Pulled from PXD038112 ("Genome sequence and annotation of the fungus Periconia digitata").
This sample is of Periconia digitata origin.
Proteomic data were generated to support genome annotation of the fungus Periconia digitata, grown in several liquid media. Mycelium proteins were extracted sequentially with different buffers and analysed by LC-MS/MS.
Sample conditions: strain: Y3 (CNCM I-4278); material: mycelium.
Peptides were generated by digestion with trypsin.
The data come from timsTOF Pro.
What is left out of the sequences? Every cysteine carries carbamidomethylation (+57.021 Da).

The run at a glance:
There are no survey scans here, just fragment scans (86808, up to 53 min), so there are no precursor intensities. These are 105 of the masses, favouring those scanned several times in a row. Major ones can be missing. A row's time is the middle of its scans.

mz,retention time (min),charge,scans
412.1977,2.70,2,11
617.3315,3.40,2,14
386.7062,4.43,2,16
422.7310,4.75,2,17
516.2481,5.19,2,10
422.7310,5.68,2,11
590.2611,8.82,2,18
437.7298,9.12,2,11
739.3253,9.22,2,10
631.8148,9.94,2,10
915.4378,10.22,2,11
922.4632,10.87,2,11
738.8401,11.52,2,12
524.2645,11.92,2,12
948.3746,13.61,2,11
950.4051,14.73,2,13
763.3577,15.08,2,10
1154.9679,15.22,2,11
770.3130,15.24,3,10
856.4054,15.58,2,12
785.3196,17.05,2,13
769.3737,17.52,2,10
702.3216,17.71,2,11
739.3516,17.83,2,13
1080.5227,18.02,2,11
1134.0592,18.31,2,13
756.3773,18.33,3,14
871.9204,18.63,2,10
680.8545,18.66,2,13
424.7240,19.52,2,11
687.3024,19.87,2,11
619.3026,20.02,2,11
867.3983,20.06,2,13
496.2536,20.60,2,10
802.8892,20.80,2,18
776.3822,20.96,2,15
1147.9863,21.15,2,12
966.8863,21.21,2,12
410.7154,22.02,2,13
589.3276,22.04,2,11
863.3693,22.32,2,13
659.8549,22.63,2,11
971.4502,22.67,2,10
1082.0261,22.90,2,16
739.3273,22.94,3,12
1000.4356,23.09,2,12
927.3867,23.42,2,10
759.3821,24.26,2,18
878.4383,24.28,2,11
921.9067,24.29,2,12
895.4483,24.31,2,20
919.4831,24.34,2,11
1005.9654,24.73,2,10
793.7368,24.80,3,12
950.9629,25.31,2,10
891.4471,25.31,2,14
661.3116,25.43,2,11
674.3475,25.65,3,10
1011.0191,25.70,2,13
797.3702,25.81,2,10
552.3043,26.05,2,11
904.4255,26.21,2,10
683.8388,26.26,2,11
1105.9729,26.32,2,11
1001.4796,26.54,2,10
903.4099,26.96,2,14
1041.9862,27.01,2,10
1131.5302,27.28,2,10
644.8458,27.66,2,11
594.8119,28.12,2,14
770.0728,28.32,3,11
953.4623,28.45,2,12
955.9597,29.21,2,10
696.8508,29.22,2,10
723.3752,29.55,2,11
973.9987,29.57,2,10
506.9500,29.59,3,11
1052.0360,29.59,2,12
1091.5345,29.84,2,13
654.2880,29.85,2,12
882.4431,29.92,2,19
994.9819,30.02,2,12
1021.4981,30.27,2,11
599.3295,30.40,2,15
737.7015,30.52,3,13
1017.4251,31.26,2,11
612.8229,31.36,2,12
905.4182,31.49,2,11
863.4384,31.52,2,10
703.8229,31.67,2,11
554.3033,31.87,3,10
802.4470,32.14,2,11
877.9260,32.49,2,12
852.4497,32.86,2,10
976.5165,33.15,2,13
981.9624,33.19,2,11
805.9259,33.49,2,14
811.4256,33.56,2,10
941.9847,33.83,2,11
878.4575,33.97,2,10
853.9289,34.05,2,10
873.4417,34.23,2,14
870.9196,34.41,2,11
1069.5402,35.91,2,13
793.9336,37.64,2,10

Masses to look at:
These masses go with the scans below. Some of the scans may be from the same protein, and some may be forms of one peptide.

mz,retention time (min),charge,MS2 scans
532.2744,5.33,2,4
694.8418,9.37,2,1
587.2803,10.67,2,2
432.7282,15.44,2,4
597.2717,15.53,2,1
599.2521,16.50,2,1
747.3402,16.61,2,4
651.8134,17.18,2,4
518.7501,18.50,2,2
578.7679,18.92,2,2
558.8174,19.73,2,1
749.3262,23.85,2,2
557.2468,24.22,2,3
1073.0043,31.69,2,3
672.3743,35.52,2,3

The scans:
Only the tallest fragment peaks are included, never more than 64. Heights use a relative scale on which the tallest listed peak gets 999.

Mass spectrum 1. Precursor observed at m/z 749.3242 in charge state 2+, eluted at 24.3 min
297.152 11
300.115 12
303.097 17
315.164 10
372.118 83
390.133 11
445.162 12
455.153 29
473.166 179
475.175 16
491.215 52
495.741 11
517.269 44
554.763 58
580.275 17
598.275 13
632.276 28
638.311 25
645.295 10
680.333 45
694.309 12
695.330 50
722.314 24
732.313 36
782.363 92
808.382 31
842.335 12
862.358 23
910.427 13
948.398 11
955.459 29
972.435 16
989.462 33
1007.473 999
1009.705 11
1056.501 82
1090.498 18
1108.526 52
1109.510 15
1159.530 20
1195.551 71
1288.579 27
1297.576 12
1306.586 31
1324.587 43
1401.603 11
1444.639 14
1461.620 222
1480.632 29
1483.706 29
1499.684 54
Fragment assignments: y5 638.31; y6 +G 695.33; y7 +S 782.36; y8 +Q 910.43; y9 +P 1007.47; y10 +T 1108.53; y10++ 554.76; y11 +S 1195.55; y11++ 598.28; y12 +E 1324.59; b2 +(+42.01)-ME 303.10; b3 +S 390.13; y9-H2O 989.46; y10-H2O 1090.50; y12-H2O 1306.59; b3-H2O 372.12; b4-H2O 473.17; b8-H2O 842.34
Proposed sequence: (+42.01)-MESTPQSGFDQTK, near certain
Protein: Serine/threonine-protein phosphatase (PDIGIT_LOCUS2691, A0A9W4U607)

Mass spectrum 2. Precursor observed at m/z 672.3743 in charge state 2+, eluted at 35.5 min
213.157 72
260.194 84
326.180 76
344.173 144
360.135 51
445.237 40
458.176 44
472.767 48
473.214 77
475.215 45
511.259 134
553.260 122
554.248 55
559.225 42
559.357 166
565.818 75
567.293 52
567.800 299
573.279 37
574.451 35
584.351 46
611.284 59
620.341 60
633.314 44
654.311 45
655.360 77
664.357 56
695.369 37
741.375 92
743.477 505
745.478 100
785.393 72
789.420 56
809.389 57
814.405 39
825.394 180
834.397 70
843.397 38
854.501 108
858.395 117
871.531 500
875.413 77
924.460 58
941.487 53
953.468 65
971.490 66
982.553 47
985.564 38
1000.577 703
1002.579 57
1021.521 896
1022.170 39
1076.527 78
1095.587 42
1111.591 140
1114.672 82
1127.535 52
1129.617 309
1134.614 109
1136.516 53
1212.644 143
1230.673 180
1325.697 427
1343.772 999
Fragment assignments: y2 +LK 260.19; y4 +WI 559.36; y6 +AL 743.48; y7 +Q 871.53; y8 +E 1000.58; y9 +E 1129.62; y10 +T 1230.67; b3 +LTE 344.17; b4 +E 473.21; b7 +QAL 785.39; b8 +W 971.49; y7-NH3 854.50; y8-H2O 982.55; y9-H2O 1111.59; y10-H2O 1212.64; b6-H2O 654.31; b8-H2O 953.47; int TEE 360.14
Proposed sequence: LTEEQALWILK, near certain
Protein: Serine/threonine-protein phosphatase (PDIGIT_LOCUS2691, A0A9W4U607)

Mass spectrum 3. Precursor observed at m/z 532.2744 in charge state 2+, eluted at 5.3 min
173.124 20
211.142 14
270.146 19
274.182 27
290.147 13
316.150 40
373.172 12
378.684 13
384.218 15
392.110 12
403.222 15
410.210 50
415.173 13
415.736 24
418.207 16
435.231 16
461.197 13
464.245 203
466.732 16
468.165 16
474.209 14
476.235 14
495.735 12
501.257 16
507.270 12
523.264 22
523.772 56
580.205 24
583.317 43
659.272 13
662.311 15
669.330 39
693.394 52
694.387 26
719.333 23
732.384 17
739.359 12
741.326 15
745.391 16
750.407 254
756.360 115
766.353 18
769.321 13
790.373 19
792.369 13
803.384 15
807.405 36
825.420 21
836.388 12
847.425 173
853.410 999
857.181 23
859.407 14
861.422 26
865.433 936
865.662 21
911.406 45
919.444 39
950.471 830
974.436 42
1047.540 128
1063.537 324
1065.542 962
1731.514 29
Fragment assignments: y2 +VR 274.18; y3 +E 403.22; y5 +HE 669.33; y6 +S 756.36; y6++ 378.68; y7 +P 853.41; y8 +P 950.47; b2 +LP 211.14; b7 790.37; y7-NH3 836.39; y7-H2O++ 418.21; y8-H2O++ 466.73; precursor-NH3++ 523.77
Proposed sequence: LPPSHEEVR, near certain
Protein: Serine/threonine-protein phosphatase (PDIGIT_LOCUS2691, A0A9W4U607)

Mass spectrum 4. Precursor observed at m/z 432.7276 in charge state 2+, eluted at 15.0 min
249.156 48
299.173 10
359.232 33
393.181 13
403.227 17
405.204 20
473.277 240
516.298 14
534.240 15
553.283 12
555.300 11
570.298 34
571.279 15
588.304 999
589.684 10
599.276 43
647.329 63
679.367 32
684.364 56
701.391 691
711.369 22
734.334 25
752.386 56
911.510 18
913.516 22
Fragment assignments: y4 473.28; y5 +D 588.30; y6 +L 701.39; y5-H2O 570.30; y5-NH3 571.28; y6-NH3 684.36; a2 249.16; int NAI 299.17
Proposed sequence: YLDNAIR, near certain
Protein: Serine/threonine-protein phosphatase (PDIGIT_LOCUS2691, A0A9W4U607)

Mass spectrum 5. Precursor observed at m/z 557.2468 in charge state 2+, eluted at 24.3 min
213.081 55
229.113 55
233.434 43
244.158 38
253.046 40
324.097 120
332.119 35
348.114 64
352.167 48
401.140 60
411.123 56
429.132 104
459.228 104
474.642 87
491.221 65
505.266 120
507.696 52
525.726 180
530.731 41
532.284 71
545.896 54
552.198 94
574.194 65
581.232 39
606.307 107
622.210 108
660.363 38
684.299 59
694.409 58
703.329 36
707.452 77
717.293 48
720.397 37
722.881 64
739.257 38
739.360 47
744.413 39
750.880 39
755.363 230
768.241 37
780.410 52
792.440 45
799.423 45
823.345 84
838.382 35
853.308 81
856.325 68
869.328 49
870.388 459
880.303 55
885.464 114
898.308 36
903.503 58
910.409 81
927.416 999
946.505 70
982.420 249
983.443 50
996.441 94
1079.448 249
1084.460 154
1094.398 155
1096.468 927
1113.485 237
Fragment assignments: no ion series assigned
Proposed sequence: unassigned

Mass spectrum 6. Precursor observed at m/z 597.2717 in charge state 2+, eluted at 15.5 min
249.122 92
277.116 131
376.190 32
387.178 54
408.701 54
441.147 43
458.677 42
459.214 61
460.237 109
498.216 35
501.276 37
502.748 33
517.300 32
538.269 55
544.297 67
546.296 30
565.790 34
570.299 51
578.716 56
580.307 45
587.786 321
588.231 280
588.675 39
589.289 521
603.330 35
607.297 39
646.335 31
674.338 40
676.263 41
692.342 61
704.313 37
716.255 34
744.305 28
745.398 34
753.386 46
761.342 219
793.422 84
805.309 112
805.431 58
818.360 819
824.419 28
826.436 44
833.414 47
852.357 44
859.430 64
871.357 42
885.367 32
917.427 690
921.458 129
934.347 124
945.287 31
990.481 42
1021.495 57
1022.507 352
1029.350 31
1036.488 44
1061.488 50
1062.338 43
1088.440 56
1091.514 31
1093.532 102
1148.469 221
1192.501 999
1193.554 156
Fragment assignments: y5 589.29; y6 +D 704.31; y7 +G 761.34; y8 +G 818.36; y9 +V 917.43; y9++ 459.21; b2 +FE 277.12; b3 +V 376.19; y7-NH3 744.31; a2 249.12
Proposed sequence: FEVGGDPSETR, near certain
Protein: Serine/threonine-protein phosphatase (PDIGIT_LOCUS2691, A0A9W4U607)

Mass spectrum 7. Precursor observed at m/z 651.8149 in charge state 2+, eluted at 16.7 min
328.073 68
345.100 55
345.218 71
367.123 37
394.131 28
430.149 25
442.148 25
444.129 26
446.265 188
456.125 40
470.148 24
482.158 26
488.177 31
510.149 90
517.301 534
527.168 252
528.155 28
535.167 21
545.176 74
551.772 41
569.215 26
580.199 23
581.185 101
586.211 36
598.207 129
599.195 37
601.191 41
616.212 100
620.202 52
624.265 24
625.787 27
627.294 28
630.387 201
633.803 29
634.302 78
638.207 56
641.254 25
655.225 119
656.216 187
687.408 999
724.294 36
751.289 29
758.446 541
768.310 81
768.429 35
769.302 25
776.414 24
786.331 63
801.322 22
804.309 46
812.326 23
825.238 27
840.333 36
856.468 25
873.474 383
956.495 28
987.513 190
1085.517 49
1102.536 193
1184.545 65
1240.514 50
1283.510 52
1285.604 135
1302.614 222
Fragment assignments: y3 +VAR 345.22; y4 +T 446.27; y5 +A 517.30; y6 +L 630.39; y7 +G 687.41; y8 +A 758.45; y9 +D 873.47; y10 +N 987.51; y11 +D 1102.54; y11++ 551.77; b4 430.15; b5 +D 545.18; b6 +A 616.21; b8 +GL 786.33; y11-NH3 1085.52; b5-H2O 527.17; b5-NH3 528.16; b6-H2O 598.21; b6-NH3 599.20; b7-H2O 655.23; b7-NH3 656.22; b8-H2O 768.31; b8-NH3 769.30; b9-NH3 840.33; precursor 1302.61; int DND 345.10
Proposed sequence: EADNDAGLATVAR, near certain
Protein: Serine/threonine-protein phosphatase (PDIGIT_LOCUS2691, A0A9W4U607)

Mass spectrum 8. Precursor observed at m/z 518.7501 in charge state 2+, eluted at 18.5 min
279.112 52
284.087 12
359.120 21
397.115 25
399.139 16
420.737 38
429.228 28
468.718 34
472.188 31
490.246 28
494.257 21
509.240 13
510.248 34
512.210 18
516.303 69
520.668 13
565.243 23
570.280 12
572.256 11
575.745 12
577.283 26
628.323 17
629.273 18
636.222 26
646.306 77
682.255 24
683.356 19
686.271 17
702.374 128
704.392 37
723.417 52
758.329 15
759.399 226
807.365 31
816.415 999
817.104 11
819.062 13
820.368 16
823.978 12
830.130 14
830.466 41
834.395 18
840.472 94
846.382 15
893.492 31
Fragment assignments: y6 702.37; y7 +G 759.40; y8 +G 816.42; y9++ +Y 490.25; b7 636.22; y5-NH3 628.32; int GGED 359.12
Proposed sequence: GYGGGEDILR, near certain
Protein: TFIIS N-terminal domain-containing protein (PDIGIT_LOCUS4186, A0A9W4U8U2)

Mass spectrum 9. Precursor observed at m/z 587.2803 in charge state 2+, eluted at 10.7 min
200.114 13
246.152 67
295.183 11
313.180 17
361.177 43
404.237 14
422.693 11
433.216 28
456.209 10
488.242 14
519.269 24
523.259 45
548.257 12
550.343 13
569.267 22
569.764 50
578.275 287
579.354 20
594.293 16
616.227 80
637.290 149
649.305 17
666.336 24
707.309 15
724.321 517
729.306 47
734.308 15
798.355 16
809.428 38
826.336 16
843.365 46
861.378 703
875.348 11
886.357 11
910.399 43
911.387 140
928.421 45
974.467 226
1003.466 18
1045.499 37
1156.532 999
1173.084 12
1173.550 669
Fragment assignments: y2 +AR 246.15; y3 +D 361.18; y5 +FE 637.29; y6 +S 724.32; y7 +H 861.38; y8 +I 974.47; y9 +A 1045.50; y9++ 523.26; b3 +QAI 313.18; b8 928.42; y6-NH3 707.31; y7-H2O 843.37; b4-NH3 433.22; b5-H2O 519.27; b6-H2O 666.34; b8-H2O 910.40; b8-NH3 911.39; precursor-H2O++ 578.28; precursor 1173.55
Proposed sequence: QAIHSFEDAR, near certain
Protein: Serine/threonine-protein phosphatase (PDIGIT_LOCUS2691, A0A9W4U607)

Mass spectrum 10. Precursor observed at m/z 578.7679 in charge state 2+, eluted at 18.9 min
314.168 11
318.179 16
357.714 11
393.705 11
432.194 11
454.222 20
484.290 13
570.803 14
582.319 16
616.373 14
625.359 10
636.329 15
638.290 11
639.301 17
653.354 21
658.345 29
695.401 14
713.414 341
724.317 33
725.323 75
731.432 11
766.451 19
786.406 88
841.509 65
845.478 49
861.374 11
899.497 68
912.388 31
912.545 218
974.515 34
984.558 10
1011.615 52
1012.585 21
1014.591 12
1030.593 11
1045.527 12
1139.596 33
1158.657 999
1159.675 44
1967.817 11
Fragment assignments: y6 724.32; y7 +H 861.37; y9 +AI 1045.53
Proposed sequence: (-17.03)-QAIHSFEDAR, very likely
Protein: Serine/threonine-protein phosphatase (PDIGIT_LOCUS2691, A0A9W4U607)

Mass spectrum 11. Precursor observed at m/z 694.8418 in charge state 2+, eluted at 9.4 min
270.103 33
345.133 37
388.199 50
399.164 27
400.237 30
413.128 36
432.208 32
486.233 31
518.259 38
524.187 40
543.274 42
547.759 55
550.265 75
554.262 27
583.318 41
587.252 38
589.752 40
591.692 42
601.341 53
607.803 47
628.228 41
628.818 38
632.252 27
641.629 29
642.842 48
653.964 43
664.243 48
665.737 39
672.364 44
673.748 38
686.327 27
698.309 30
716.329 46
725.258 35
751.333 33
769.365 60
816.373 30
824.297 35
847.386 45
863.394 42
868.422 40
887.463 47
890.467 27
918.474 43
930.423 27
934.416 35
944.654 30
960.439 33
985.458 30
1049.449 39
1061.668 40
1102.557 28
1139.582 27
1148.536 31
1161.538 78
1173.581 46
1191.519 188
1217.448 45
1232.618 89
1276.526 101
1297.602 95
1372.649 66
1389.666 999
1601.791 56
Fragment assignments: y7 601.34; y10 +SQA 887.46; y12 +QS 1102.56; y13 +A 1173.58; b10 930.42; y12-NH3++ 543.27; y14-H2O++ 628.82; precursor-NH3++ 686.33
Proposed sequence: NTAQSSQAAAAAAAR, very likely
Protein: TFIIS N-terminal domain-containing protein (PDIGIT_LOCUS4186, A0A9W4U8U2)

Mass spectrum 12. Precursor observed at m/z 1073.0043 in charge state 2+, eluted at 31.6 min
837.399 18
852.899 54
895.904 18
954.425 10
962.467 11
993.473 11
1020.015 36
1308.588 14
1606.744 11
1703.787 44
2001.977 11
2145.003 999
Fragment assignments: y7 837.40; y14 1606.74; y15 +P 1703.79; y16++ +S 895.90
Proposed sequence: SGPISPPLAQNMDPESTEFK, toss-up
Protein: Serine/threonine-protein phosphatase (PDIGIT_LOCUS2691, A0A9W4U607), if the peptide is right

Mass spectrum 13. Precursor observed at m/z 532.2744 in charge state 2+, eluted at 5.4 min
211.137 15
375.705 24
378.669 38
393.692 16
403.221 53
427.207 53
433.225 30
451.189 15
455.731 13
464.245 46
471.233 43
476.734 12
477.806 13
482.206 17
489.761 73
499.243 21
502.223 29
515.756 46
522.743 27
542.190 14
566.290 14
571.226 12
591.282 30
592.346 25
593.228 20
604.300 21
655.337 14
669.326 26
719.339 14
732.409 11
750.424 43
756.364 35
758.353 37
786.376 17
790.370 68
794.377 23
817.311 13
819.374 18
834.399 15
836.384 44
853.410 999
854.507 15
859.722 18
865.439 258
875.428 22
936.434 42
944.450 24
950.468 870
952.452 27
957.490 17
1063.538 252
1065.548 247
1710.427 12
The same precursor as scan 3 and at about the same time. Recurring here: that scan's b7, y3, y5, y6, y7 and y8.
Fragment assignments: y3 +EVR 403.22; y5 +HE 669.33; y6 +S 756.36; y7 +P 853.41; y7++ 427.21; y8 +P 950.47; b7 790.37; y7-NH3 836.38; int PSHE 451.19
Proposed sequence: LPPSHEEVR, near certain
Protein: Serine/threonine-protein phosphatase (PDIGIT_LOCUS2691, A0A9W4U607)

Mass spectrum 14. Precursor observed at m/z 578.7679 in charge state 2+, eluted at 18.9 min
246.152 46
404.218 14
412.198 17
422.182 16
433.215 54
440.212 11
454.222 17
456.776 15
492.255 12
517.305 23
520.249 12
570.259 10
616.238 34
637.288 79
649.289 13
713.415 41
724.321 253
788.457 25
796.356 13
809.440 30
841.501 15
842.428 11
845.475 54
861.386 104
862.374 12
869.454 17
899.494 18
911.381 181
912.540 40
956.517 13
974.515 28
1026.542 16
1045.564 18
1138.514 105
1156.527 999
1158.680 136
Against scan 9, this peptide measures about 17.02 Da lighter. The peaks in common include that scan's y2, y5, y6 and y7. Shifted by that mass: that scan's b8 to 911.38.
Fragment assignments: y2 +AR 246.15; y5 +FED 637.29; y6 +S 724.32; y7 +H 861.39; b4 433.22; b5 +S 520.25; b7 +FE 796.36; b8 +D 911.38; y7-H2O++ 422.18; a5 492.26; precursor-NH3++ 570.26; precursor 1156.53
Proposed sequence: (-17.03)-QAIHSFEDAR, near certain
Protein: Serine/threonine-protein phosphatase (PDIGIT_LOCUS2691, A0A9W4U607)

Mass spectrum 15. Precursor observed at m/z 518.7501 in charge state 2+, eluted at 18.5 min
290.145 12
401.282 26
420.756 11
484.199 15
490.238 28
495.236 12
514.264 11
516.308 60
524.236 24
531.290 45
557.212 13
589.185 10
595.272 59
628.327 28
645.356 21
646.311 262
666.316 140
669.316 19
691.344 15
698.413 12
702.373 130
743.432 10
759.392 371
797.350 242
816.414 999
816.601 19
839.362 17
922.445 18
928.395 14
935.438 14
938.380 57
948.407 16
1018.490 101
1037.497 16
The same precursor as scan 8 and at about the same time. Shared peaks include scan 8's y6, y7, y8 and y9++.
Fragment assignments: y3 +ILR 401.28; y4 +D 516.31; y5 +E 645.36; y6 +G 702.37; y7 +G 759.39; y8 +G 816.41; y9++ +Y 490.24; y5-NH3 628.33
Proposed sequence: GYGGGEDILR, near certain
Protein: TFIIS N-terminal domain-containing protein (PDIGIT_LOCUS4186, A0A9W4U8U2)

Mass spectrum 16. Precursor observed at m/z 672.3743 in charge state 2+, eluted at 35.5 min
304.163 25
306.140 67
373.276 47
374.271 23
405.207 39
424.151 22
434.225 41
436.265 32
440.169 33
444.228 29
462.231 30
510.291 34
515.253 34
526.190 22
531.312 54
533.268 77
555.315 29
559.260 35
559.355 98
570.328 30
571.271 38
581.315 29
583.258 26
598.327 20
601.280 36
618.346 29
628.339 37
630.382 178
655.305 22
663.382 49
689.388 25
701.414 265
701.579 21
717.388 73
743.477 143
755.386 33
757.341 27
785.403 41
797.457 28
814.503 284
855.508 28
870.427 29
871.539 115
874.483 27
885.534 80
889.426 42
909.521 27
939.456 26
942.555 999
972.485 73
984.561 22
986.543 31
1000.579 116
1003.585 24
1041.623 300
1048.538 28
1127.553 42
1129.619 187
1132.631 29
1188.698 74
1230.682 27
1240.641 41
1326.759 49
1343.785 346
Same precursor as scan 2 and at about the same time. The peaks in common include that scan's b7, y4, y6, y7, y8, y9 and y10.
Fragment assignments: y3 +ILK 373.28; y4 +W 559.36; y6 +AL 743.48; y7 +Q 871.54; y7++ 436.27; y8 +E 1000.58; y9 +E 1129.62; y10 +T 1230.68; b5 601.28; b7 +AL 785.40; b5-H2O 583.26; b6-NH3 655.31; precursor-H2O++ 663.38
Proposed sequence: LTEEQALWILK, near certain
Protein: Serine/threonine-protein phosphatase (PDIGIT_LOCUS2691, A0A9W4U607)

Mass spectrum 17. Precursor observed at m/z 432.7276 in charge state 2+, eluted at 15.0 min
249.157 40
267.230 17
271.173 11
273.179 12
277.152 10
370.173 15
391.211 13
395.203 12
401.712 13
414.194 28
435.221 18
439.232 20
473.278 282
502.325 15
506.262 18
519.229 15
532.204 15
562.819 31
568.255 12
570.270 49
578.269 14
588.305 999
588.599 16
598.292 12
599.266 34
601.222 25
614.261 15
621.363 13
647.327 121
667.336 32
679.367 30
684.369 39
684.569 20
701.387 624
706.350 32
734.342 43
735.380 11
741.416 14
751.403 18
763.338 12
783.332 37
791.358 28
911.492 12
The same precursor as scan 4 and at about the same time. Recurring here: scan 4's y4, y5 and y6.
Fragment assignments: y4 473.28; y5 +D 588.31; y6 +L 701.39; b2 +YL 277.15; y2-NH3 271.17; y6-NH3 684.37; a2 249.16
Proposed sequence: YLDNAIR, likely
Protein: Serine/threonine-protein phosphatase (PDIGIT_LOCUS2691, A0A9W4U607), if the peptide is right

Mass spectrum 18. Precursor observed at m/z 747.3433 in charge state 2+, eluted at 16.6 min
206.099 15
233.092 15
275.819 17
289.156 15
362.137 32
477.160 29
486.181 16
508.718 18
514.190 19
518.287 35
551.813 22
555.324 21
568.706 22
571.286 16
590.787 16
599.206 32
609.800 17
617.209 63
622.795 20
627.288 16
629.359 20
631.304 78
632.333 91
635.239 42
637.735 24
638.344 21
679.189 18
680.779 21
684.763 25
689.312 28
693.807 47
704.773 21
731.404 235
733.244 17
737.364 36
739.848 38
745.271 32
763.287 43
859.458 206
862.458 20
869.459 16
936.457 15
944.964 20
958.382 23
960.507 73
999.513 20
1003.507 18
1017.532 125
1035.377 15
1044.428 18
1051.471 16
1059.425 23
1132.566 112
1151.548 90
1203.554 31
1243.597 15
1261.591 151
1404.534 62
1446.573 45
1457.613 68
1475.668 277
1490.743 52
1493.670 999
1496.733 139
Fragment assignments: y4 518.29; y5 +N 632.33; y6 +V 731.40; y7 +Q 859.46; y8 +T 960.51; y9 +G 1017.53; y10 +D 1132.57; y11 +E 1261.59; y11++ 631.30; b2 +TM 233.09; b3 +E 362.14; b4 +D 477.16; b6 +GT 635.24; b7 +Q 763.29; y9-H2O 999.51; y11-H2O 1243.60; y11-NH3++ 622.80; b7-H2O 745.27; b9-H2O 958.38; b10-H2O 1059.43
Proposed sequence: TMEDGTQVNTLER, near certain
Protein: Serine/threonine-protein phosphatase (PDIGIT_LOCUS2691, A0A9W4U607)

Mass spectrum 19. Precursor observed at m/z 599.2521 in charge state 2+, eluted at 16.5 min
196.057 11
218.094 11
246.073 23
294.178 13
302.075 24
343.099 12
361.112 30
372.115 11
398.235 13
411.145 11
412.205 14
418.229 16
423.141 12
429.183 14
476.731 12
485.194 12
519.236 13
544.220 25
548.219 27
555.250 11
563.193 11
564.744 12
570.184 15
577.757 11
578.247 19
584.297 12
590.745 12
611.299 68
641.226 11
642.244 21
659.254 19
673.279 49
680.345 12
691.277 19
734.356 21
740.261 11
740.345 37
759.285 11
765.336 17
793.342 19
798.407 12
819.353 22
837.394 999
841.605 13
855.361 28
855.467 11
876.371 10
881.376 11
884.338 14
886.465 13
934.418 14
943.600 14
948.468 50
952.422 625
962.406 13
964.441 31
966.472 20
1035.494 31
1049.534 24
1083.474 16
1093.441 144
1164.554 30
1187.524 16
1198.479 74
Fragment assignments: y2 +FK 294.18; y5 +STE 611.30; y6 +E 740.35; y7 +P 837.39; y8 +D 952.42; y9 +M 1083.47; b3 +NMD 361.11; y8-H2O 934.42; b3-H2O 343.10; b5-NH3 570.18; a2 218.09; precursor-NH3++ 590.75; int PESTE 544.22
Proposed sequence: NMDPESTEFK, near certain
Protein: Serine/threonine-protein phosphatase (PDIGIT_LOCUS2691, A0A9W4U607)

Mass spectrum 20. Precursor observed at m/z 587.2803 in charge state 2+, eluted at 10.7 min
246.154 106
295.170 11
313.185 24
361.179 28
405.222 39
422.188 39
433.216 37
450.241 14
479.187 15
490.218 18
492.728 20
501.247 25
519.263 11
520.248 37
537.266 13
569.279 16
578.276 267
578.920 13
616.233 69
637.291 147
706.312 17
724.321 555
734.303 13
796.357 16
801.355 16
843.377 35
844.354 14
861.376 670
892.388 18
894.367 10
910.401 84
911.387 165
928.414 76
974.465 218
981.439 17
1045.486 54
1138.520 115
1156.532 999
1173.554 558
The same precursor as scan 9 and at about the same time. Shared peaks include that scan's b8, y2, y3, y5, y6, y7, y8 and y9.
Fragment assignments: y2 +AR 246.15; y3 +D 361.18; y4 +E 490.22; y5 +F 637.29; y6 +S 724.32; y7 +H 861.38; y8 +I 974.47; y9 +A 1045.49; b3 +QAI 313.19; b4 +H 450.24; b5 +S 537.27; b8 +FED 928.41; y6-H2O 706.31; y7-H2O 843.38; y7-NH3 844.35; y7-H2O++ 422.19; b3-H2O 295.17; b4-NH3 433.22; b5-H2O 519.26; b5-NH3 520.25; b7-NH3 796.36; b8-H2O 910.40; b8-NH3 911.39; b9-H2O 981.44; precursor-H2O++ 578.28; precursor 1173.55
Proposed sequence: QAIHSFEDAR, near certain
Protein: Serine/threonine-protein phosphatase (PDIGIT_LOCUS2691, A0A9W4U607)

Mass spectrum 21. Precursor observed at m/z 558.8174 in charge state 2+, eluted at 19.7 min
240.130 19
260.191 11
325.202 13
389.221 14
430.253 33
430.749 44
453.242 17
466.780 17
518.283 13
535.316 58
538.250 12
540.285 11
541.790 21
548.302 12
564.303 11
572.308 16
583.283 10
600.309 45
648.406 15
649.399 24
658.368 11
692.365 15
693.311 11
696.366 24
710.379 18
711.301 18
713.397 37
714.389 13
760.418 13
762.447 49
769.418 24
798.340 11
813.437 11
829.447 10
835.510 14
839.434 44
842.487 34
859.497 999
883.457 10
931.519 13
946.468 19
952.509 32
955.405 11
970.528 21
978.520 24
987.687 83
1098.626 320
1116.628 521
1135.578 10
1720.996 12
Fragment assignments: y2 +LK 260.19; y4 +QF 535.32; y5 +L 648.41; y6 +N 762.45; y7 +P 859.50; y7++ 430.25; b6 710.38; b8 +FL 970.53; b2-H2O 240.13; b5-H2O 564.30; b6-H2O 692.37; b7-H2O 839.43; b8-H2O 952.51; precursor 1116.63; int PNLQ 453.24; int PNLQF 600.31; int PNLQFL 713.40
Proposed sequence: EKPNLQFLK, near certain
Protein: Serine/threonine-protein phosphatase (PDIGIT_LOCUS2691, A0A9W4U607)

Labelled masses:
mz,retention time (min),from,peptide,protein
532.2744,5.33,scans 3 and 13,LPPSHEEVR,Serine/threonine-protein phosphatase (A0A9W4U607)
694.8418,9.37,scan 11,NTAQSSQAAAAAAAR,TFIIS N-terminal domain-containing protein (A0A9W4U8U2)
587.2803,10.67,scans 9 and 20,QAIHSFEDAR,Serine/threonine-protein phosphatase (A0A9W4U607)
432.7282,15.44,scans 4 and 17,YLDNAIR,Serine/threonine-protein phosphatase (A0A9W4U607)
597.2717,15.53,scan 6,FEVGGDPSETR,Serine/threonine-protein phosphatase (A0A9W4U607)
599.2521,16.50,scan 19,NMDPESTEFK,Serine/threonine-protein phosphatase (A0A9W4U607)
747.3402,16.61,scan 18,TMEDGTQVNTLER,Serine/threonine-protein phosphatase (A0A9W4U607)
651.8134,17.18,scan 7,EADNDAGLATVAR,Serine/threonine-protein phosphatase (A0A9W4U607)
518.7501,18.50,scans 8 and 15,GYGGGEDILR,TFIIS N-terminal domain-containing protein (A0A9W4U8U2)
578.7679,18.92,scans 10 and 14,(-17.03)-QAIHSFEDAR,Serine/threonine-protein phosphatase (A0A9W4U607)
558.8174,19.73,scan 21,EKPNLQFLK,Serine/threonine-protein phosphatase (A0A9W4U607)
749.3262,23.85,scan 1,(+42.01)-MESTPQSGFDQTK,Serine/threonine-protein phosphatase (A0A9W4U607)
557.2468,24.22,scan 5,unknown,-
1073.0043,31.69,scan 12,SGPISPPLAQNMDPESTEFK (uncertain),"Serine/threonine-protein phosphatase (A0A9W4U607), if the peptide is right"
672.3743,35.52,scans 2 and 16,LTEEQALWILK,Serine/threonine-protein phosphatase (A0A9W4U607)

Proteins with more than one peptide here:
- Scans 1, 2, 3, 4, 6, 7, 9, 10, 13, 14, 16, 18, 19, 20 and 21: 10 peptides of Serine/threonine-protein phosphatase (PDIGIT_LOCUS2691, A0A9W4U607). These scans cover residues 1-20, 37-49, 74-82, 91-101, 137-147, 432-441, 494-503, 512-520 and 537-549 of its 563 residues. Scans 12 and 17 may belong here too.
- Scans 8, 11 and 15: 2 peptides of TFIIS N-terminal domain-containing protein (PDIGIT_LOCUS4186, A0A9W4U8U2). These scans cover residues 377-391 and 430-439 of its 451 residues.